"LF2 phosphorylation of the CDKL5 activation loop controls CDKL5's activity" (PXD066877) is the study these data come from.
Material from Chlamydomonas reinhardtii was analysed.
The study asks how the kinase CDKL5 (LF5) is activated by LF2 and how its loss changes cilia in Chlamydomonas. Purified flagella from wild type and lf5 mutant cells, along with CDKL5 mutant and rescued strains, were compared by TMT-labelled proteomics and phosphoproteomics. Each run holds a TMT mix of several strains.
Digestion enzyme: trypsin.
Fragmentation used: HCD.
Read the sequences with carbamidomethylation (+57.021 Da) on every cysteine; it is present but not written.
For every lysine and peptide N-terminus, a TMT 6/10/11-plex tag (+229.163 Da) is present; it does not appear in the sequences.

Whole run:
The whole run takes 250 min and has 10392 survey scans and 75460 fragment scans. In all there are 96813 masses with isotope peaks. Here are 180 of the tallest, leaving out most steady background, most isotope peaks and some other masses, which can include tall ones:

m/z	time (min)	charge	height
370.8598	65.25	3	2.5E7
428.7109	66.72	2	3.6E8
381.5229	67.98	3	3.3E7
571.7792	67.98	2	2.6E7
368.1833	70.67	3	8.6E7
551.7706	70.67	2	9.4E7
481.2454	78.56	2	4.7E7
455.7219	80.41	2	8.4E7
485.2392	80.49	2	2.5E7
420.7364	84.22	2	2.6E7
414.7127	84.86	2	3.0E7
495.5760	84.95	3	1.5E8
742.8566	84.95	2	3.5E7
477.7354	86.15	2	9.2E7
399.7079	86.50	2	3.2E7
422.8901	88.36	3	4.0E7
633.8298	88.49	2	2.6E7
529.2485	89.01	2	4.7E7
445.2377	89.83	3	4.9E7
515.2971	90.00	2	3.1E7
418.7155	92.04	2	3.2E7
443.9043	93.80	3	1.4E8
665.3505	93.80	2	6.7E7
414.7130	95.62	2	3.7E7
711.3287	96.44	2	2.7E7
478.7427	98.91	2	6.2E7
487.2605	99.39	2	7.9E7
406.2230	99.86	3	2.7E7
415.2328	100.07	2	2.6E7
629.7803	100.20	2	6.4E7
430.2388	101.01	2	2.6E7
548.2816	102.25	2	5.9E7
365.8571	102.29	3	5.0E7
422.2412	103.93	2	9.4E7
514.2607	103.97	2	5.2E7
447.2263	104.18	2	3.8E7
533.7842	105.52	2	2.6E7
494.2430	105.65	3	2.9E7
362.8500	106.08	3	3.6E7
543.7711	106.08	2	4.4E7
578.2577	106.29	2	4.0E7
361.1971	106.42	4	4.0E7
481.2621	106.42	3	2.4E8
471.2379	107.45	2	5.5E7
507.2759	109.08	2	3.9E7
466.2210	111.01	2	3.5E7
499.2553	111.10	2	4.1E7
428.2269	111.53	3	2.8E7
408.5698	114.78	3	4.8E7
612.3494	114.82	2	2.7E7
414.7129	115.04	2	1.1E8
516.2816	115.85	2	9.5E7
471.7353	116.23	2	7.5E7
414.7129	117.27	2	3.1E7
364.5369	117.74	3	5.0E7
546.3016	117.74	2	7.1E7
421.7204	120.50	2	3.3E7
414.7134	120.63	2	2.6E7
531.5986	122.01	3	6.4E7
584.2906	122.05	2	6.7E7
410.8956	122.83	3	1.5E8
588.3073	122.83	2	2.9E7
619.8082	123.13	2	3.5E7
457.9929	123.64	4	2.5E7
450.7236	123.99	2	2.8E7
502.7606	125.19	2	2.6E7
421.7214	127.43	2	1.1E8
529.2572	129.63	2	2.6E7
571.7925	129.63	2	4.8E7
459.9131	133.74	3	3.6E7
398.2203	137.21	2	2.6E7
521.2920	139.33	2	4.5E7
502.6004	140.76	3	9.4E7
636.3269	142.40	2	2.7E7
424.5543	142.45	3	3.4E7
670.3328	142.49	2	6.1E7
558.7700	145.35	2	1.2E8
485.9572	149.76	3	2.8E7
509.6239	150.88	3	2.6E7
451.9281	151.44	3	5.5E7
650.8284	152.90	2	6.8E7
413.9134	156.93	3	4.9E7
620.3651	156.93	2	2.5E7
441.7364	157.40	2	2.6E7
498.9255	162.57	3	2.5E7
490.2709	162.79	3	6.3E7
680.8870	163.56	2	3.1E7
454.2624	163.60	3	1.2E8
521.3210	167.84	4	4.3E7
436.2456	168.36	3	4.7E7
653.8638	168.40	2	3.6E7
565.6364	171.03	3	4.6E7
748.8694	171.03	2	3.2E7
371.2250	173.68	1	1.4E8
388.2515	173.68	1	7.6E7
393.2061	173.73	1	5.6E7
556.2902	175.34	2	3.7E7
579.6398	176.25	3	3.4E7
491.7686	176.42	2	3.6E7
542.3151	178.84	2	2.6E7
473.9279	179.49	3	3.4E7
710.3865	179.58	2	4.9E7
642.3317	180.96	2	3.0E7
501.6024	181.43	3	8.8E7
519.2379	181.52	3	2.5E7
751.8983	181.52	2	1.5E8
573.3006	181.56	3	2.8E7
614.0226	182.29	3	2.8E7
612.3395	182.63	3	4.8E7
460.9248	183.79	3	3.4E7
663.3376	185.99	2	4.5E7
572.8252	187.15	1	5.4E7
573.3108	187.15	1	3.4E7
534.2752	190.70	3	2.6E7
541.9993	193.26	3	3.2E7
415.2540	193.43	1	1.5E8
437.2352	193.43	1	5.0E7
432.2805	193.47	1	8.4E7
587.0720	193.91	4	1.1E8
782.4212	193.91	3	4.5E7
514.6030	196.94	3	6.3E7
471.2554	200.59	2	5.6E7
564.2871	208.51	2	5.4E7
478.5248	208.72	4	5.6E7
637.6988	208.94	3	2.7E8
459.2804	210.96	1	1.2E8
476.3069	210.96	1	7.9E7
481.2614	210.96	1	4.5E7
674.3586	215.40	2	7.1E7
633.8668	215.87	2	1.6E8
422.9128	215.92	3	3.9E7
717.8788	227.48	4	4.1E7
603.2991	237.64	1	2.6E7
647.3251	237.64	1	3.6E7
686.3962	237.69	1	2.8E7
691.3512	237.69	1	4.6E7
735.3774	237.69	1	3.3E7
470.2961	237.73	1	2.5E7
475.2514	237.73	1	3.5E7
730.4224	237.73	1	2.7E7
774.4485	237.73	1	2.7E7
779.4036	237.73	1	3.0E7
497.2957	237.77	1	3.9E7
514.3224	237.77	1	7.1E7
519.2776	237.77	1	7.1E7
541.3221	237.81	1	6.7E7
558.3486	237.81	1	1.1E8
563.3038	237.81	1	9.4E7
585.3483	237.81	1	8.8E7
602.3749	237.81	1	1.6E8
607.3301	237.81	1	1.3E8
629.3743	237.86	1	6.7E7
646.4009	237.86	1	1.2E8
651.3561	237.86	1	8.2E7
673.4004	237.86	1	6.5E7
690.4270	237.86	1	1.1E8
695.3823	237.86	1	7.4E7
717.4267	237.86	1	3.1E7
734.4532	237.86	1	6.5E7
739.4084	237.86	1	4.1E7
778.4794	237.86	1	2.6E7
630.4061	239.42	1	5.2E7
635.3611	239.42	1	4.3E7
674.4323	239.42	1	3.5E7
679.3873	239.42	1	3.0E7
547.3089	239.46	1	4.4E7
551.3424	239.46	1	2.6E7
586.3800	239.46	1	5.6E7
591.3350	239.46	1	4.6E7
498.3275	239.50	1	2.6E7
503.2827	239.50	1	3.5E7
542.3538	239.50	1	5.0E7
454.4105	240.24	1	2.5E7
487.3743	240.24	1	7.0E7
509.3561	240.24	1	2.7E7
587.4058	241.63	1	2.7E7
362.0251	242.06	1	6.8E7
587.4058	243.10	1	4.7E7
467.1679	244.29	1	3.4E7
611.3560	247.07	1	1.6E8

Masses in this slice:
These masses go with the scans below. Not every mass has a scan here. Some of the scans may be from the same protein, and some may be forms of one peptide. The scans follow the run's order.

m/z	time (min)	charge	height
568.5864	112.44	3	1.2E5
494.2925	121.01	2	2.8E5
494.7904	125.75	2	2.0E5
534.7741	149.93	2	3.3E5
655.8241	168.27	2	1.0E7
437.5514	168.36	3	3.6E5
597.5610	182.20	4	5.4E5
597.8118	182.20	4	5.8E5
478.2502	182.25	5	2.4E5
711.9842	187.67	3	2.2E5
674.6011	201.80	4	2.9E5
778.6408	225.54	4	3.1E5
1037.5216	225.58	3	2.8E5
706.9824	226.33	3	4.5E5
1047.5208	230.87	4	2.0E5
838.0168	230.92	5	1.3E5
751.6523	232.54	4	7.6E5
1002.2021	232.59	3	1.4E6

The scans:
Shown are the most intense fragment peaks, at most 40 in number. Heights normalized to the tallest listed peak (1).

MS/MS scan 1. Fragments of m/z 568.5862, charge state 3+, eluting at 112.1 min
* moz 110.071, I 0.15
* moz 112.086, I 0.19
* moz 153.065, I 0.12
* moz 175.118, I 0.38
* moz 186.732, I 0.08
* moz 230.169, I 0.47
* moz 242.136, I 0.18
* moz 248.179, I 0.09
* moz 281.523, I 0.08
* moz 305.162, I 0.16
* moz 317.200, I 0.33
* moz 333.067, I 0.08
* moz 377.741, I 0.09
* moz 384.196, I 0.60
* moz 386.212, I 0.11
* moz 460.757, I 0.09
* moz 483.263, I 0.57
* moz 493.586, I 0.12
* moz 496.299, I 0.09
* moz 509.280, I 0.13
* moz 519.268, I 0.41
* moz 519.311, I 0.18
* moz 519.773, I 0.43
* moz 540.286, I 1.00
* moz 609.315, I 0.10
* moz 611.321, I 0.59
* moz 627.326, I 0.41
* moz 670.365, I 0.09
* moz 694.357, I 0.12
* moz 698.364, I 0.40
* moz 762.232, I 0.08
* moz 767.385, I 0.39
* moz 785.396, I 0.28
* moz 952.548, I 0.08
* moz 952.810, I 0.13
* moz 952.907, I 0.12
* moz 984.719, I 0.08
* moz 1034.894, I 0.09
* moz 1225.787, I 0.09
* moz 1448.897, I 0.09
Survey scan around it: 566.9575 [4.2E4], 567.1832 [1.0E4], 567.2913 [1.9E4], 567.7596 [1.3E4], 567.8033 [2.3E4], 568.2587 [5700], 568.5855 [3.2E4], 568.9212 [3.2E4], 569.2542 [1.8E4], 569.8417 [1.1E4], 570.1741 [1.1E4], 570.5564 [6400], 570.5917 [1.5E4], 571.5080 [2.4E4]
Call: unknown

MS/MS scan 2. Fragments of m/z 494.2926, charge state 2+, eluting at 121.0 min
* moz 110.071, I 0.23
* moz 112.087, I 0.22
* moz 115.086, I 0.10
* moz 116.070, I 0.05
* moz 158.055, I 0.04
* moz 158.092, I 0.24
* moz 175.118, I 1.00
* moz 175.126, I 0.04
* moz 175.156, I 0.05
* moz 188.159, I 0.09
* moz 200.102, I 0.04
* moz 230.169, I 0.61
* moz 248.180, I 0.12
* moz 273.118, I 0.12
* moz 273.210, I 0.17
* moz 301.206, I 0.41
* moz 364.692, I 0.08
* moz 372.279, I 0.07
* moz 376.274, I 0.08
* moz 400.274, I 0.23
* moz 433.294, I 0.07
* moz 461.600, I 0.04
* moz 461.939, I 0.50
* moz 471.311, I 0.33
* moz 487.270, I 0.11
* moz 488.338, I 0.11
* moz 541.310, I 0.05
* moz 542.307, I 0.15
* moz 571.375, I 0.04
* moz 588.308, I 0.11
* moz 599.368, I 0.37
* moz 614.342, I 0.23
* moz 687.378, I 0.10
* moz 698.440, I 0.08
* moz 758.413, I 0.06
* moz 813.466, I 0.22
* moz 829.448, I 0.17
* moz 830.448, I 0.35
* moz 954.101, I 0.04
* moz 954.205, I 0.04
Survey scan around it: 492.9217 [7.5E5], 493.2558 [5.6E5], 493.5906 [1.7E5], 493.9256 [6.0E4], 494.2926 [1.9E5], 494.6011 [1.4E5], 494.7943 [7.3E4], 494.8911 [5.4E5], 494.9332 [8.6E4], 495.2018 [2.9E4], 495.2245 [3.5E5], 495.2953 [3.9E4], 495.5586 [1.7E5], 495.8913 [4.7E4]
Call: AVAQVDR [98%]
Protein: Tektin (CHLREDRAFT_24358, A8J8F6)
Annotation: 112.087: imm R-NH3 | 158.092: y1-NH3+ | 175.118: y1+ | 200.102: int. AQ | 230.169: whole tag | 273.118: y2-NH3+ | 273.210: a1+ | 301.206: b1+ | 372.279: a2+ | 400.274: b2+ | 471.311: b3+ | 571.375: a4+ | 588.308: y5+ | 599.368: b4+ | 687.378: y6+ | 698.440: b5+ | 813.466: b6+

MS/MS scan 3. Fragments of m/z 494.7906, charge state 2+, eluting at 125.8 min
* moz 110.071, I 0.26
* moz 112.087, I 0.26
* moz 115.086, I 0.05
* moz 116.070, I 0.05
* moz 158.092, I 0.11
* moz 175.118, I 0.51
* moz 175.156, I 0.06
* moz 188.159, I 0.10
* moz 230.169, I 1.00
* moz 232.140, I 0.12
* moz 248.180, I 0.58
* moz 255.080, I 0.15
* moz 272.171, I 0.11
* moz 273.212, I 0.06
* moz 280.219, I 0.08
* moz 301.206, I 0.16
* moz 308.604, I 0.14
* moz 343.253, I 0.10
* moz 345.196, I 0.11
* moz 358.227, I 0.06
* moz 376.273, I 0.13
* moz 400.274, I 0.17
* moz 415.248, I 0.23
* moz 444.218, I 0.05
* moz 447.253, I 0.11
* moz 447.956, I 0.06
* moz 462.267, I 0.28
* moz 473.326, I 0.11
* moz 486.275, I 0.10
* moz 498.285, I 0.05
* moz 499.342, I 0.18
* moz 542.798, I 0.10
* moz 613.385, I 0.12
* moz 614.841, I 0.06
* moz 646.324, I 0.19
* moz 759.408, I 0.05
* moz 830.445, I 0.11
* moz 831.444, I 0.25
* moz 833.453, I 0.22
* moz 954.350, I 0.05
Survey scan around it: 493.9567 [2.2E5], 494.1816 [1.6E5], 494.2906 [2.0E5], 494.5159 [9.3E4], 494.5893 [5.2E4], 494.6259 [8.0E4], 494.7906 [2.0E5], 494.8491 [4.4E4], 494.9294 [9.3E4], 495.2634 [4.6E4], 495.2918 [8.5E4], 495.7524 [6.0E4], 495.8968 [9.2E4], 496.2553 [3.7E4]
Call: IGVNSNR [95%]
Protein: Tektin (CHLREDRAFT_24358, A8J8F6)
Annotation: 112.087: imm R-NH3 | 158.092: y1-NH3+ | 175.118: y1+ | 230.169: whole tag | 343.253: b1+ | 400.274: b2+ | 486.275: prec-NH3++ | 499.342: b3+ | 613.385: b4+ | 646.324: y6+

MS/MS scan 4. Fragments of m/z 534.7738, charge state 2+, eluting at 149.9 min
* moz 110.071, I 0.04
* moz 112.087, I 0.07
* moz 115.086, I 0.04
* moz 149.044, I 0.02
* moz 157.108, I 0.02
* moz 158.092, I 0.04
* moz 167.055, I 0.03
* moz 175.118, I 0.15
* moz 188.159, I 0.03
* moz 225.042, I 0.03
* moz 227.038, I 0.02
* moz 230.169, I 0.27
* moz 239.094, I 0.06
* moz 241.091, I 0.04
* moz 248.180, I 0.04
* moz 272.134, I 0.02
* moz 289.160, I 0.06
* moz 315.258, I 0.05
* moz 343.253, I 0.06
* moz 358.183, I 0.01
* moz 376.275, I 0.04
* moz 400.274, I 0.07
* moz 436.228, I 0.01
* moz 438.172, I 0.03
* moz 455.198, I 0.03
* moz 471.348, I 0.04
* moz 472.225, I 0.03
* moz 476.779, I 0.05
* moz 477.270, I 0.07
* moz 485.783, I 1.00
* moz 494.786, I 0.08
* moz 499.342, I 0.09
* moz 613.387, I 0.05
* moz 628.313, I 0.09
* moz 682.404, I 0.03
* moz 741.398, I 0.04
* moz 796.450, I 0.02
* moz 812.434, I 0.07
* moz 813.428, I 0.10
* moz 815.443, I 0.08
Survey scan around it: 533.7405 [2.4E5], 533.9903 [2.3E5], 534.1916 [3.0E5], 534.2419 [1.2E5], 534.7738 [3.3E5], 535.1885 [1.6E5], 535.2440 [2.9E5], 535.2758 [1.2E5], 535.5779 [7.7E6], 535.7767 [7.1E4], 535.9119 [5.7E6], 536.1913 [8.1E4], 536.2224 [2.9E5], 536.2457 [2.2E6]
Relative to scan 3, the neutral mass is about 79.97 Da heavier. The peaks in common include scan 3's b1+, b2+, b3+, b4+ and y1+.
Call: IGVNS(+79.97)NR [99%]
Protein: Tektin (CHLREDRAFT_24358, A8J8F6)
Annotation: 112.087: imm R-NH3 | 157.108: y1-H2O+ | 158.092: y1-NH3+ | 175.118: y1+ | 230.169: whole tag | 272.134: y2-NH3+ | 289.160: y2+ | 315.258: a1+ | 343.253: b1+ | 358.183: y3-H3PO4+ | 400.274: b2+ | 471.348: a3+ | 472.225: y4-H3PO4+ | 485.783: prec-H3PO4++ | 499.342: b3+ | 613.387: b4+ | 628.313: y6-H3PO4+ | 682.404: b5-H3PO4+ | 796.450: b6-H3PO4+

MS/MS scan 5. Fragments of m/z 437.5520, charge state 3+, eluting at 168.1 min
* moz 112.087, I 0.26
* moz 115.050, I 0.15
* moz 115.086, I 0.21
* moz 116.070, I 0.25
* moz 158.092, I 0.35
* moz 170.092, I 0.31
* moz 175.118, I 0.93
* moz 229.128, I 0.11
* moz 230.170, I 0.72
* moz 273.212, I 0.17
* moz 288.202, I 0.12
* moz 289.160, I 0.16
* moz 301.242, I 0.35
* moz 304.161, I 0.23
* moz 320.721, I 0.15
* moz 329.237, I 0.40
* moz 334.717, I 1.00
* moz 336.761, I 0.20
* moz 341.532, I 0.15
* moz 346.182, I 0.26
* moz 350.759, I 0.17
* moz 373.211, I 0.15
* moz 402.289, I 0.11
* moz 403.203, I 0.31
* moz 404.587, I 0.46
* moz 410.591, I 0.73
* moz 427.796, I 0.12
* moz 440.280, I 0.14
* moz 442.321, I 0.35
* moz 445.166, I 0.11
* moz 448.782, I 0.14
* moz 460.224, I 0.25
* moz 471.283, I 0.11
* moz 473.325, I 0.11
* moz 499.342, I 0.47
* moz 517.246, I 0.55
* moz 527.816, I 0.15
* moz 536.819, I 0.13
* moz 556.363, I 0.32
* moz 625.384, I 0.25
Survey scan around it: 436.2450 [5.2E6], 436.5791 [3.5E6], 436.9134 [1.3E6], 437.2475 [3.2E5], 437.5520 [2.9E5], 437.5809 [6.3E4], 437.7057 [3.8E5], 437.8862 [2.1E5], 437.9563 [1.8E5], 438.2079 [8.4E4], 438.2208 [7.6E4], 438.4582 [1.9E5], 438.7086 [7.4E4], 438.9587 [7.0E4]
Call: VLGGS(+79.97)AGGGGGGR [99%]
Protein: RNA polymerase III subunit RPC82-related helix-turn-helix domain-containing protein (CHLRE_11g476376v5, A0A2K3D8D9)
Annotation: 112.087: imm R-NH3 | 115.050: int. GG | 158.092: y1-NH3+ | 175.118: y1+ | 230.170: whole tag | 289.160: y3+ | 301.242: a1+ | 329.237: b1+ | 346.182: y4+ | 403.203: y5+ | 442.321: b2+ | 460.224: y6+ | 499.342: b3+ | 517.246: y7+ | 556.363: b4+ | 625.384: b5-H3PO4+

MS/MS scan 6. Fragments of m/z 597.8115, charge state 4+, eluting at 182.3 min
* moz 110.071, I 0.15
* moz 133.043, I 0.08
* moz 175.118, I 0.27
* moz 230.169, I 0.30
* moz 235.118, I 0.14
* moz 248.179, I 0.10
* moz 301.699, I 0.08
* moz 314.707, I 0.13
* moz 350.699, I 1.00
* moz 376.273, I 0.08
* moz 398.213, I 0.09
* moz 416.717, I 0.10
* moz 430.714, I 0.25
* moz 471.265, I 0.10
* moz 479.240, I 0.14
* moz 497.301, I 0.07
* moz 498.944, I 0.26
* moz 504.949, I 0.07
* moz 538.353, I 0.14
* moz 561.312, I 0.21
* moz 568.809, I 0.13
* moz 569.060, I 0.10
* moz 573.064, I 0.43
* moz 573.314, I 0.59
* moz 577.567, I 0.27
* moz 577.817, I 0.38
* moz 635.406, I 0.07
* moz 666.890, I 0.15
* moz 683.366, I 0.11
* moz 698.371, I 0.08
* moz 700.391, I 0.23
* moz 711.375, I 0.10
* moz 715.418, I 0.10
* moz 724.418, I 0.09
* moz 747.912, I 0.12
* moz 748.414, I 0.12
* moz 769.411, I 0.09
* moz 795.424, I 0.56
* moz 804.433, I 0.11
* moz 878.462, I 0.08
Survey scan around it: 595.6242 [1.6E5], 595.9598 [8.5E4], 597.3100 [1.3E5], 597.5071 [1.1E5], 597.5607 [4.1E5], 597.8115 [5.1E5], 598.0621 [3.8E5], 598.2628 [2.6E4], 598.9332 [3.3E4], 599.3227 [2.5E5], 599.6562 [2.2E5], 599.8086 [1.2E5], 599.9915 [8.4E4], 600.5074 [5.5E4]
Call: RGAADCPPKT(+79.97)PHTWVR as its M+1 isotope [99%]
Protein: Tektin (CHLREDRAFT_24358, A8J8F6)
Annotation: 110.071: imm H | 133.043: imm C(cam) | 175.118: y1+ | 230.169: whole tag | 235.118: int. PH | 350.699: b5++ | 398.213: y6++ | 430.714: b6++ | 471.265: b9+++ | 479.240: b7++ | 497.301: b3-NH3+ | 561.312: y4+ | 573.064: prec-H3PO4++++ | 573.314: prec-H3PO4++++ isotope | 666.890: y9-H3PO4++ | 683.366: b5-NH3+ | 698.371: y5+ | 700.391: b5+ | 715.418: y10-H3PO4++ | 747.912: b10-H3PO4++ | 748.414: b10-H3PO4++ isotope | 795.424: y6+ | 878.462: y7-H3PO4+

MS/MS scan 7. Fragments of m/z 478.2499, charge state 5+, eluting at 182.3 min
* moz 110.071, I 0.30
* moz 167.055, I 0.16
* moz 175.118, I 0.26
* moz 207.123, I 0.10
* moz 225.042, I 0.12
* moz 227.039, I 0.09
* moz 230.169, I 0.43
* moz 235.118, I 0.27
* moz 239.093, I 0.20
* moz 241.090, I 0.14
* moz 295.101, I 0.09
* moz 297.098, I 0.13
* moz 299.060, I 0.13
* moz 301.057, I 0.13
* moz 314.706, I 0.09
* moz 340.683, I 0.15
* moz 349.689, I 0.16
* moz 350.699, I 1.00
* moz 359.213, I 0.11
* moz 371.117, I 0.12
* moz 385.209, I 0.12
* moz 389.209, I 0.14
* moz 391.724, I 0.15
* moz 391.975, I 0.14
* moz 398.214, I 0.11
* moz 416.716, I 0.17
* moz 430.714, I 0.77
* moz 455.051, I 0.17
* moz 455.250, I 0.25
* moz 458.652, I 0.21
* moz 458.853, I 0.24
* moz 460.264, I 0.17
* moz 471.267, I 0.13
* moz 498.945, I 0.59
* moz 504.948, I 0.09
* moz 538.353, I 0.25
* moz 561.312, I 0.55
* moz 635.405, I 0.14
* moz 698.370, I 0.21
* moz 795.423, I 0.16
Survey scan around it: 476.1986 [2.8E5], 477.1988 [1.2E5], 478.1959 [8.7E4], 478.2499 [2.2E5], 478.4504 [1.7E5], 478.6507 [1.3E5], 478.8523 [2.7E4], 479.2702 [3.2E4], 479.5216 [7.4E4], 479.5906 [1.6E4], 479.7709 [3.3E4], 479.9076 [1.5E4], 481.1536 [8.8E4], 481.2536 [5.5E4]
Call: RGAADCPPKT(+79.97)PHTWVR [99%]
Protein: Tektin (CHLREDRAFT_24358, A8J8F6)
Annotation: 110.071: imm H | 175.118: y1+ | 207.123: int. PH-CO | 230.169: whole tag | 235.118: int. PH | 340.683: y5-H2O++ | 349.689: y5++ | 350.699: b5++ | 389.209: y6-H2O++ | 398.214: y6++ | 430.714: b6++ | 458.652: prec-H3PO4^5 | 458.853: prec-H3PO4^5 isotope | 460.264: y3+ | 471.267: b9+++ | 561.312: y4+ | 698.370: y5+ | 795.423: y6+

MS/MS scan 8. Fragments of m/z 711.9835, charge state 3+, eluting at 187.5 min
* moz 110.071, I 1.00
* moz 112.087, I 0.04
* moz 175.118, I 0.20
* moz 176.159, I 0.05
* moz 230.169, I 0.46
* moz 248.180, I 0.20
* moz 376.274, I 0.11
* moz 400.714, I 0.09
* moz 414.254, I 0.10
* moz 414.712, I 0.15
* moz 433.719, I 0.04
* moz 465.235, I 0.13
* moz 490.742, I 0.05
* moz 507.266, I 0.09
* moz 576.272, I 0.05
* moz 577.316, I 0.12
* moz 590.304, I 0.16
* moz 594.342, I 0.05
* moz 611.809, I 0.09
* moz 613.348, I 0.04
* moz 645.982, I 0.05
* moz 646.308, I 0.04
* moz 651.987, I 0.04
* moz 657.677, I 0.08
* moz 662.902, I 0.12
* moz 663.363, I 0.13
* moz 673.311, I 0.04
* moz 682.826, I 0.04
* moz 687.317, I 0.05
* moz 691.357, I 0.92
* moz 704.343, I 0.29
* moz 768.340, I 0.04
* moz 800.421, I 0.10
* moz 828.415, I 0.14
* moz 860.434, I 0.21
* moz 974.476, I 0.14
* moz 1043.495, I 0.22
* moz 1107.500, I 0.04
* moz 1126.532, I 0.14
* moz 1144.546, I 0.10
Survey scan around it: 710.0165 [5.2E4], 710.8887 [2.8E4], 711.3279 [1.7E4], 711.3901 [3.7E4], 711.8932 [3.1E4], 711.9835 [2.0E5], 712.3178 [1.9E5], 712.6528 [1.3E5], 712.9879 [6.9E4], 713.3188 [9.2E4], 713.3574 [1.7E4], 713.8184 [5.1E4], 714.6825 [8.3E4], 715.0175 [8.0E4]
Call: PSYNHTS(+79.97)NGVNM(+15.99)ANFR [98%]
Protein: Tektin (CHLREDRAFT_24358, A8J8F6)
Annotation: 110.071: imm H | 112.087: imm R-NH3 | 175.118: y1+ | 230.169: whole tag | 414.254: b2+ | 414.712: b5++ | 465.235: b6++ | 507.266: y4+ | 577.316: b3+ | 590.304: y5-CH4SO+ | 663.363: a4+ | 691.357: b4+ | 704.343: y6-CH4SO+ | 768.340: y6+ | 800.421: a5+ | 828.415: b5+ | 860.434: y8-CH4SO+ | 974.476: y9-CH4SO+ | 1107.500: y10-H3PO4+

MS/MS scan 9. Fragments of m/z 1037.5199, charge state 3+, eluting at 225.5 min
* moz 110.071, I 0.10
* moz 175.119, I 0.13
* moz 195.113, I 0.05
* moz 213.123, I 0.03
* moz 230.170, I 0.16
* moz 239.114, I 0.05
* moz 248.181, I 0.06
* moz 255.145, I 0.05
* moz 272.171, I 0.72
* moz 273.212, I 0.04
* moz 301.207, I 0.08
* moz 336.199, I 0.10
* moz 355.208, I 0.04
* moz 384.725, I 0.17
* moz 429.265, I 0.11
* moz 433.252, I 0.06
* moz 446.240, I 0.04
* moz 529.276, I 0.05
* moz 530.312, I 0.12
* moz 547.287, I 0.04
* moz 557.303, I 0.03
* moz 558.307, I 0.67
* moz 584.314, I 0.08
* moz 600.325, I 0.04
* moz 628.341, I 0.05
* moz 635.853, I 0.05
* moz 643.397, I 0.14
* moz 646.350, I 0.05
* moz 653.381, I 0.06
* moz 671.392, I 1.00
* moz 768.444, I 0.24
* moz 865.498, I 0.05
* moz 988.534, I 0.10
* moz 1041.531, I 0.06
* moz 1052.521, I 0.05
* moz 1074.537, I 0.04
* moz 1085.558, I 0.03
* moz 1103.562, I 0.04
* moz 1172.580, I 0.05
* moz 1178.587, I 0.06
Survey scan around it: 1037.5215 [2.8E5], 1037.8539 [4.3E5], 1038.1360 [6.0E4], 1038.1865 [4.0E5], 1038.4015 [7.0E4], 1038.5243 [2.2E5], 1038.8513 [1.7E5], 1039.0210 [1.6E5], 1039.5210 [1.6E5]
Call: AQELPPPPGTAASAATTHTQLDATTT(+79.97)PR [35%]; else AQELPPPPGT(+79.97)AASAATTHTQLDATTTPR [30%]; else AQELPPPPGTAASAATT(+79.97)HTQLDATTTPR [5%]; else AQELPPPPGTAASAAT(+79.97)THTQLDATTTPR [5%]
These differ only in where the modification sits.
Protein: RNA polymerase III subunit RPC82-related helix-turn-helix domain-containing protein (CHLRE_11g476376v5, A0A2K3D8D9), if the peptide is right
Annotation, taking the likeliest candidate: 110.071: imm H | 175.119: y1+ | 195.113: int. PP | 230.170: whole tag | 239.114: int. TH | 255.145: y2-NH3+ | 272.171: y2+ | 273.212: a1+ | 301.207: b1+ | 355.208: y3-H3PO4+ | 429.265: b2+ | 446.240: int. PPPPG | 530.312: a3+ | 547.287: int. PPPPGT | 557.303: y5-H3PO4+ | 558.307: b3+ | 628.341: y6-H3PO4+ | 643.397: a4+ | 653.381: b4-H2O+ | 671.392: b4+ | 768.444: b5+ | 865.498: b6+ | 1074.537: y22-H3PO4++ | 1085.558: y10-H3PO4+

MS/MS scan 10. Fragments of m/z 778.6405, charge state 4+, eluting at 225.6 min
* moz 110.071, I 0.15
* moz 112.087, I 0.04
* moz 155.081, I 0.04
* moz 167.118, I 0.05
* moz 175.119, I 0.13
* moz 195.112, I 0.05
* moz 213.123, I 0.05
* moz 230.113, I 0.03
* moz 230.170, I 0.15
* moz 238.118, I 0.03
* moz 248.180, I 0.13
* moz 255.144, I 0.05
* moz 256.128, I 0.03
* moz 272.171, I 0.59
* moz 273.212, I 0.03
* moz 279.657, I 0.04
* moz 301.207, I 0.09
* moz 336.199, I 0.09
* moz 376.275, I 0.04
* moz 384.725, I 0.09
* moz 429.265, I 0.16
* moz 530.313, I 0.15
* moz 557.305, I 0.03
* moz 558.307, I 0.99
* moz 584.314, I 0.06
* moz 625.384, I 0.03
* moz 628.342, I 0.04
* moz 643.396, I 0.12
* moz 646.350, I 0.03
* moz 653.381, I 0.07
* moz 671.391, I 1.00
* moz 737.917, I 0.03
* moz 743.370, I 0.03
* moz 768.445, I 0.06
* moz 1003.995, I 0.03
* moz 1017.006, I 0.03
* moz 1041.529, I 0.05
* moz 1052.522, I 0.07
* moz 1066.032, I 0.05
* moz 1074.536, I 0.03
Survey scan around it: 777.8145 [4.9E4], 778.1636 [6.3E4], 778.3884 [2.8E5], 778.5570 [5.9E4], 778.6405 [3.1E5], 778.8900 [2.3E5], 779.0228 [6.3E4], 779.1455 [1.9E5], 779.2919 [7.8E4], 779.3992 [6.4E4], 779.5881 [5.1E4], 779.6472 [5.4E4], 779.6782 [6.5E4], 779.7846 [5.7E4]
Call: AQELPPPPGTAASAATTHTQLDATTT(+79.97)PR as its M+1 isotope [55%]; else AQELPPPPGTAASAATTHTQLDAT(+79.97)TTPR as its M+1 isotope [5%]
These differ only in where the modification sits.
Protein: RNA polymerase III subunit RPC82-related helix-turn-helix domain-containing protein (CHLRE_11g476376v5, A0A2K3D8D9), if the peptide is right
Annotation, taking the likeliest candidate: 110.071: imm H | 112.087: imm R-NH3 | 155.081: int. PG | 167.118: int. PP-CO | 175.119: y1+ | 195.112: int. PP | 230.113: int. TQ | 230.170: whole tag | 238.118: int. PGT-H2O | 255.144: y2-NH3+ | 256.128: int. PGT | 272.171: y2+ | 273.212: a1+ | 301.207: b1+ | 429.265: b2+ | 530.313: a3+ | 557.305: y5-H3PO4+ | 558.307: b3+ | 628.342: y6-H3PO4+ | 643.396: a4+ | 653.381: b4-H2O+ | 671.391: b4+ | 743.370: y7-H3PO4+ | 768.445: b5+ | 1074.536: y22-H3PO4++

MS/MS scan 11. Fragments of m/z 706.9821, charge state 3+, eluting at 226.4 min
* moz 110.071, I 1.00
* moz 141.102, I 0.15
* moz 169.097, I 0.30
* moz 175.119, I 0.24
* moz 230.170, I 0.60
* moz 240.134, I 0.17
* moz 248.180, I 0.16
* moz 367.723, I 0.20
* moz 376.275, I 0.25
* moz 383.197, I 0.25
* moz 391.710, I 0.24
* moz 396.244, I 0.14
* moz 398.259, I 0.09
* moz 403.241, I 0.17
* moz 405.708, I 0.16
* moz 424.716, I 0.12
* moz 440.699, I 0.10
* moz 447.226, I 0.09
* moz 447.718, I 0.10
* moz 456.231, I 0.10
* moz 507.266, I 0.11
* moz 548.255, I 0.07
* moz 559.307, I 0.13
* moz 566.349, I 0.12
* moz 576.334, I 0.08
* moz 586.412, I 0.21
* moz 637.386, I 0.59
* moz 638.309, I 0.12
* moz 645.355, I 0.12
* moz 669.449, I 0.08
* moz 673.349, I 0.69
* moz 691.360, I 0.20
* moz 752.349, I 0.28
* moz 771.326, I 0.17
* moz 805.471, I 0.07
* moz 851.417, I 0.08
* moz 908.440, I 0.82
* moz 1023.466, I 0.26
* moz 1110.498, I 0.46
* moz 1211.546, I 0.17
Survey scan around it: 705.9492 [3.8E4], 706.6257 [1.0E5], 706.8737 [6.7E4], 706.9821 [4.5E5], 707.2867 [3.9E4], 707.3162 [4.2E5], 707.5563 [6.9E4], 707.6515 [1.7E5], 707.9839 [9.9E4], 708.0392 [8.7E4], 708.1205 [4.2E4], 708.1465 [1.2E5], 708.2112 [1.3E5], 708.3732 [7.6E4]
Call: PS(+79.97)YNHTSNGVNMANFR as its M+1 isotope [90%]
Protein: Tektin (CHLREDRAFT_24358, A8J8F6)
Annotation: 110.071: imm H | 175.119: y1+ | 230.170: whole tag | 396.244: b2-H3PO4+ | 405.708: b5-H3PO4++ | 456.231: b6-H3PO4++ | 507.266: y4+ | 559.307: b3-H3PO4+ | 638.309: y5+ | 673.349: b4-H3PO4+ | 752.349: y6+ | 771.326: b4+ | 851.417: y7+ | 908.440: y8+

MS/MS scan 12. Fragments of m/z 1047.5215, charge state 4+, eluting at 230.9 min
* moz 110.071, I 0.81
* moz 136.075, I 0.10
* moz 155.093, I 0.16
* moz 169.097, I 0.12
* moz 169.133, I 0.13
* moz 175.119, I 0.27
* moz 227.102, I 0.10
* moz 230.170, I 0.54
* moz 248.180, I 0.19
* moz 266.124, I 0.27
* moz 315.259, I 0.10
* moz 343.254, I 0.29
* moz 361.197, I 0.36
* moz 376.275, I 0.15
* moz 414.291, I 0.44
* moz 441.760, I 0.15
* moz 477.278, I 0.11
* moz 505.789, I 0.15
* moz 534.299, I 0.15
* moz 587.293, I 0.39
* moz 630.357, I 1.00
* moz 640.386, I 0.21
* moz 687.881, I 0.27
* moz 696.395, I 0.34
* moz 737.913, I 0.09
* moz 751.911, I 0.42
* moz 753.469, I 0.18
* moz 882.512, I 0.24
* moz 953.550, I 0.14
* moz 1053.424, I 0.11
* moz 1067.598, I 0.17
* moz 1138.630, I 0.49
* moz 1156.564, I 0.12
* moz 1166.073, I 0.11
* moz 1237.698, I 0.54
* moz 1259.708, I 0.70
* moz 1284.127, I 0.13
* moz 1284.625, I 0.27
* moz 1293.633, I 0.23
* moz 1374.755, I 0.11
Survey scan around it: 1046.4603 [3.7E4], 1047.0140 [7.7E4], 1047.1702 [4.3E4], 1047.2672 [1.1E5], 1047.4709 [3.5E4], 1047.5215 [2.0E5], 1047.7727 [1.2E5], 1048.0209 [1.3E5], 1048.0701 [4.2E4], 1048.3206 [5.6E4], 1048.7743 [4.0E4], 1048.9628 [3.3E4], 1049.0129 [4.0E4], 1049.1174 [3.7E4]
Call: LAPELEAGGAVHQPSAPVGSS(+79.97)SSGGGGGSDPAFKPEWR as its M+2 isotope [15%]; else LAPELEAGGAVHQPSAPVGSSSSGGGGGS(+79.97)DPAFKPEWR as its M+2 isotope [15%]; else LAPELEAGGAVHQPSAPVGS(+79.97)SSSGGGGGSDPAFKPEWR as its M+2 isotope [15%]; else LAPELEAGGAVHQPSAPVGSSSS(+79.97)GGGGGSDPAFKPEWR as its M+2 isotope [15%]
These differ only in where the modification sits.
Protein: RNA polymerase III subunit RPC82-related helix-turn-helix domain-containing protein (CHLRE_11g476376v5, A0A2K3D8D9), if the peptide is right
Annotation, taking the likeliest candidate: 110.071: imm H | 169.097: int. AP | 175.119: y1+ | 227.102: int. PE | 230.170: whole tag | 266.124: int. HQ | 315.259: a1+ | 343.254: b1+ | 361.197: y2+ | 414.291: b2+ | 587.293: y4+ | 630.357: y8++ | 640.386: b4+ | 687.881: b12++ | 751.911: b13++ | 753.469: b5+ | 882.512: b6+ | 953.550: b7+ | 1067.598: b9+ | 1138.630: b10+ | 1237.698: b11+ | 1259.708: y8+ | 1374.755: b12+

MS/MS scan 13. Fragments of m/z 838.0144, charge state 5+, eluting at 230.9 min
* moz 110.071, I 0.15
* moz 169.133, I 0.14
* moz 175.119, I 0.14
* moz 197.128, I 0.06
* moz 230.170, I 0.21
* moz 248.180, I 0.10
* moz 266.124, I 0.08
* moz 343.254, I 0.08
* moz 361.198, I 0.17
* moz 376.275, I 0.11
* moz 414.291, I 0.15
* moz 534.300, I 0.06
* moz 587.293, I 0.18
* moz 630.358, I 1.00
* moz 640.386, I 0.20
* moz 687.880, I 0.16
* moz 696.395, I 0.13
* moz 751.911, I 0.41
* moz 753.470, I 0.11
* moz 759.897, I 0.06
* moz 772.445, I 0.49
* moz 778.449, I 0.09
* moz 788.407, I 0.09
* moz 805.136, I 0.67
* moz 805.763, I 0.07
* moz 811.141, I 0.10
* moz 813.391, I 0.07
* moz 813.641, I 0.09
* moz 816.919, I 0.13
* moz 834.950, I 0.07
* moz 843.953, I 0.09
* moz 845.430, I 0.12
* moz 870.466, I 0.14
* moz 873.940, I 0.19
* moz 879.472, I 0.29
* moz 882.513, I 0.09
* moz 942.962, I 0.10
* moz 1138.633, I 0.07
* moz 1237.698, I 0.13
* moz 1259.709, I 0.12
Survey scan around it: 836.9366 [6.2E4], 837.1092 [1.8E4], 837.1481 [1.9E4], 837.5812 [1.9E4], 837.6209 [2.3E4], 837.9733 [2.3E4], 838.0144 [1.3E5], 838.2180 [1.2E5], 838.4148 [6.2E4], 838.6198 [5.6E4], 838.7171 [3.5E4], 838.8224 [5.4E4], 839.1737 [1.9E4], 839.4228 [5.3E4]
Call: LAPELEAGGAVHQPSAPVGSS(+79.97)SSGGGGGSDPAFKPEWR as its M+1 isotope [25%]; else LAPELEAGGAVHQPSAPVGS(+79.97)SSSGGGGGSDPAFKPEWR as its M+1 isotope [25%]; else LAPELEAGGAVHQPSAPVGSSSS(+79.97)GGGGGSDPAFKPEWR as its M+1 isotope [25%]; else LAPELEAGGAVHQPSAPVGSSS(+79.97)SGGGGGSDPAFKPEWR as its M+1 isotope [20%]
These differ only in where the modification sits.
Protein: RNA polymerase III subunit RPC82-related helix-turn-helix domain-containing protein (CHLRE_11g476376v5, A0A2K3D8D9)
Annotation, taking the likeliest candidate: 110.071: imm H | 169.133: int. PV-CO | 175.119: y1+ | 197.128: int. PV | 230.170: whole tag | 266.124: int. HQ | 343.254: b1+ | 361.198: y2+ | 414.291: b2+ | 587.293: y4+ | 630.358: y8++ | 640.386: b4+ | 687.880: b12++ | 751.911: b13++ | 753.470: b5+ | 759.897: y11++ | 788.407: y12++ | 816.919: y13++ | 834.950: b15-H2O++ | 843.953: b15++ | 845.430: y14++ | 870.466: b16-H2O++ | 873.940: y15++ | 879.472: b16++ | 882.513: b6+ | 1138.633: b10+ | 1237.698: b11+ | 1259.709: y8+

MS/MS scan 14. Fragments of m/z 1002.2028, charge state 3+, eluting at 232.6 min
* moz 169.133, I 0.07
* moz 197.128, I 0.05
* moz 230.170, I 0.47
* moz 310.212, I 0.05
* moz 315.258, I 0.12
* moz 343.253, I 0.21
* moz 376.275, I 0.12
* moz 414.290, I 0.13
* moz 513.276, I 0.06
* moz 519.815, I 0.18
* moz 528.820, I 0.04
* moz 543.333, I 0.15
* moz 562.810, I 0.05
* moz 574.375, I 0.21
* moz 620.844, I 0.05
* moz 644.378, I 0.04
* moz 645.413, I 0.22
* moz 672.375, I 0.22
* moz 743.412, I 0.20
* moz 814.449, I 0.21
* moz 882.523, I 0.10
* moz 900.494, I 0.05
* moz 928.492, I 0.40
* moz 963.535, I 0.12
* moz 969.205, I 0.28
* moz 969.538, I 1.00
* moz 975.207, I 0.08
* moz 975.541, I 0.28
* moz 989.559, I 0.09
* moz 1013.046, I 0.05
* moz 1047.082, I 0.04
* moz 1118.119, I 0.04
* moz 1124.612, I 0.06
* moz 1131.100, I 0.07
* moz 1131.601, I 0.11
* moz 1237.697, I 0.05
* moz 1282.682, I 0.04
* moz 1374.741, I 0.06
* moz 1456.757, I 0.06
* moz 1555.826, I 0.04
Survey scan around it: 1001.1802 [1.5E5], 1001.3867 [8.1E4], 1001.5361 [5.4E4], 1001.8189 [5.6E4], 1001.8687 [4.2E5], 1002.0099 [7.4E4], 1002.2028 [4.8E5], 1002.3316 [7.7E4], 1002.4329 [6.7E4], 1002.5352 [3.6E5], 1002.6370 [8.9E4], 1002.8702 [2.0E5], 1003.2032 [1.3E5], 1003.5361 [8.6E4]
Call: LAEEAANPVLLVSESDRPGT(+79.97)APTK as its M+1 isotope [75%]; else LAEEAANPVLLVSES(+79.97)DRPGTAPTK as its M+1 isotope [20%]
These differ only in where the modification sits.
Protein: RNA polymerase III subunit RPC82-related helix-turn-helix domain-containing protein (CHLRE_11g476376v5, A0A2K3D8D9)
Annotation, taking the likeliest candidate: 169.133: int. PV-CO | 197.128: int. PV | 230.170: whole tag | 310.212: int. PVL | 315.258: a1+ | 343.253: b1+ | 376.275: y1+ | 414.290: b2+ | 519.815: y8-H3PO4++ | 543.333: b3+ | 574.375: y3+ | 620.844: y10-H3PO4++ | 644.378: a4+ | 645.413: y4+ | 672.375: b4+ | 743.412: b5+ | 814.449: b6+ | 882.523: y7-H3PO4+ | 900.494: a7+ | 928.492: b7+ | 969.205: prec-H3PO4+++ | 969.538: prec-H3PO4+++ isotope | 989.559: y17-H3PO4++ | 1124.612: b9+ | 1237.697: b10+ | 1456.757: y12-H3PO4+ | 1555.826: y13-H3PO4+

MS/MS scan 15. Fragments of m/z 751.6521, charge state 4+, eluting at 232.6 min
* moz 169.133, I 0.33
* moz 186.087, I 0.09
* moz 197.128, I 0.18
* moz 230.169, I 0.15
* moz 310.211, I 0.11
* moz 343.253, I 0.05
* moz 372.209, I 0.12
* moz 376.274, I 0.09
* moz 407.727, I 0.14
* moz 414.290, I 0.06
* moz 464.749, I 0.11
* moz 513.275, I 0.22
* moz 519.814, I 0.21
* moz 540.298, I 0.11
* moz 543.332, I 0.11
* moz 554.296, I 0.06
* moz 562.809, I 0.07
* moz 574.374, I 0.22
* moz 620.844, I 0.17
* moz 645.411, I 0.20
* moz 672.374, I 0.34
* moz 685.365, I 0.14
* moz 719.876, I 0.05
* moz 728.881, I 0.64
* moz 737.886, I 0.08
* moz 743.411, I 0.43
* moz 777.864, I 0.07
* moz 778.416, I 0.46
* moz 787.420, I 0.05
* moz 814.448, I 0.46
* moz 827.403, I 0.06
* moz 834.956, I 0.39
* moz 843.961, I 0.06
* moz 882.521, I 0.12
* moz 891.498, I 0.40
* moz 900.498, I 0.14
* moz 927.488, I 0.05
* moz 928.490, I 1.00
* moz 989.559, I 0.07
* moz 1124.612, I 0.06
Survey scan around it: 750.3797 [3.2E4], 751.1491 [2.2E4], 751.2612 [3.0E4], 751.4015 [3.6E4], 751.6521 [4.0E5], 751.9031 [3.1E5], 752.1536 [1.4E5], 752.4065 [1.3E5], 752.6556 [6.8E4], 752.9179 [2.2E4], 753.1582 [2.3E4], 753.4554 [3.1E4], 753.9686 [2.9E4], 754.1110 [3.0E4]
Call: LAEEAANPVLLVSESDRPGT(+79.97)APTK [98%]
Protein: RNA polymerase III subunit RPC82-related helix-turn-helix domain-containing protein (CHLRE_11g476376v5, A0A2K3D8D9)
Annotation: 169.133: int. PV-CO | 186.087: int. AN | 197.128: int. PV | 230.169: whole tag | 310.211: int. PVL | 343.253: b1+ | 376.274: y1+ | 414.290: b2+ | 519.814: y8-H3PO4++ | 543.332: b3+ | 574.374: y3+ | 620.844: y10-H3PO4++ | 645.411: y4+ | 672.374: b4+ | 685.365: y11-H3PO4++ | 728.881: y12-H3PO4++ | 743.411: b5+ | 777.864: y12++ | 778.416: y13-H3PO4++ | 814.448: b6+ | 827.403: y13++ | 834.956: y14-H3PO4++ | 882.521: y7-H3PO4+ | 891.498: y15-H3PO4++ | 900.498: a7+ | 928.490: b7+ | 989.559: y17-H3PO4++ | 1124.612: b9+

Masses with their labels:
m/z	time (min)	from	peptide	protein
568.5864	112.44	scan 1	no label	-
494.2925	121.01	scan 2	AVAQVDR	CHLREDRAFT_24358
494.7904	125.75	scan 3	IGVNSNR	CHLREDRAFT_24358
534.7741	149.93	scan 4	IGVNS(+79.97)NR	CHLREDRAFT_24358
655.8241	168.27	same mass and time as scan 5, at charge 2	VLGGS(+79.97)AGGGGGGR	RNA polymerase III subunit RPC82-related helix-turn-helix domain-containing protein (A0A2K3D8D9)
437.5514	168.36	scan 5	VLGGS(+79.97)AGGGGGGR	RNA polymerase III subunit RPC82-related helix-turn-helix domain-containing protein (A0A2K3D8D9)
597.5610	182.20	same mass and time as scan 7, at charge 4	RGAADCPPKT(+79.97)PHTWVR	CHLREDRAFT_24358
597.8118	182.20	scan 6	RGAADCPPKT(+79.97)PHTWVR as its M+1 isotope	CHLREDRAFT_24358
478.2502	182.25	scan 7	RGAADCPPKT(+79.97)PHTWVR	CHLREDRAFT_24358
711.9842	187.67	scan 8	PSYNHTS(+79.97)NGVNM(+15.99)ANFR	CHLREDRAFT_24358
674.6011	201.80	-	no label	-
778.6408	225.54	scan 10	AQELPPPPGTAASAATTHTQLDATTT(+79.97)PR as its M+1 isotope (uncertain)	RNA polymerase III subunit RPC82-related helix-turn-helix domain-containing protein (A0A2K3D8D9), if the peptide is right
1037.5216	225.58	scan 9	AQELPPPPGTAASAATTHTQLDATTT(+79.97)PR (only a guess)	RNA polymerase III subunit RPC82-related helix-turn-helix domain-containing protein (A0A2K3D8D9), if the peptide is right
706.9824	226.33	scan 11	PS(+79.97)YNHTSNGVNMANFR as its M+1 isotope	CHLREDRAFT_24358
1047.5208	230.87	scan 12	LAPELEAGGAVHQPSAPVGSS(+79.97)SSGGGGGSDPAFKPEWR as its M+2 isotope (only a guess)	RNA polymerase III subunit RPC82-related helix-turn-helix domain-containing protein (A0A2K3D8D9), if the peptide is right
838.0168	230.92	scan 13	LAPELEAGGAVHQPSAPVGSS(+79.97)SSGGGGGSDPAFKPEWR as its M+1 isotope (site uncertain)	RNA polymerase III subunit RPC82-related helix-turn-helix domain-containing protein (A0A2K3D8D9)
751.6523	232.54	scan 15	LAEEAANPVLLVSESDRPGT(+79.97)APTK	RNA polymerase III subunit RPC82-related helix-turn-helix domain-containing protein (A0A2K3D8D9)
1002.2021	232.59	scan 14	LAEEAANPVLLVSESDRPGT(+79.97)APTK as its M+1 isotope (site uncertain)	RNA polymerase III subunit RPC82-related helix-turn-helix domain-containing protein (A0A2K3D8D9)

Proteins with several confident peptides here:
- Scans 2, 3, 4, 6, 7, 8 and 11: 4 peptides of Tektin (CHLREDRAFT_24358, A8J8F6). These scans cover residues 2-17, 129-135, 173-179 and 227-242 of its 482 residues.
- Scans 5, 13, 14 and 15: 3 peptides of RNA polymerase III subunit RPC82-related helix-turn-helix domain-containing protein (CHLRE_11g476376v5, A0A2K3D8D9). These scans cover residues 481-493, 577-614 and 665-688 of its 1023 residues. Scans 9, 10 and 12 may belong here too.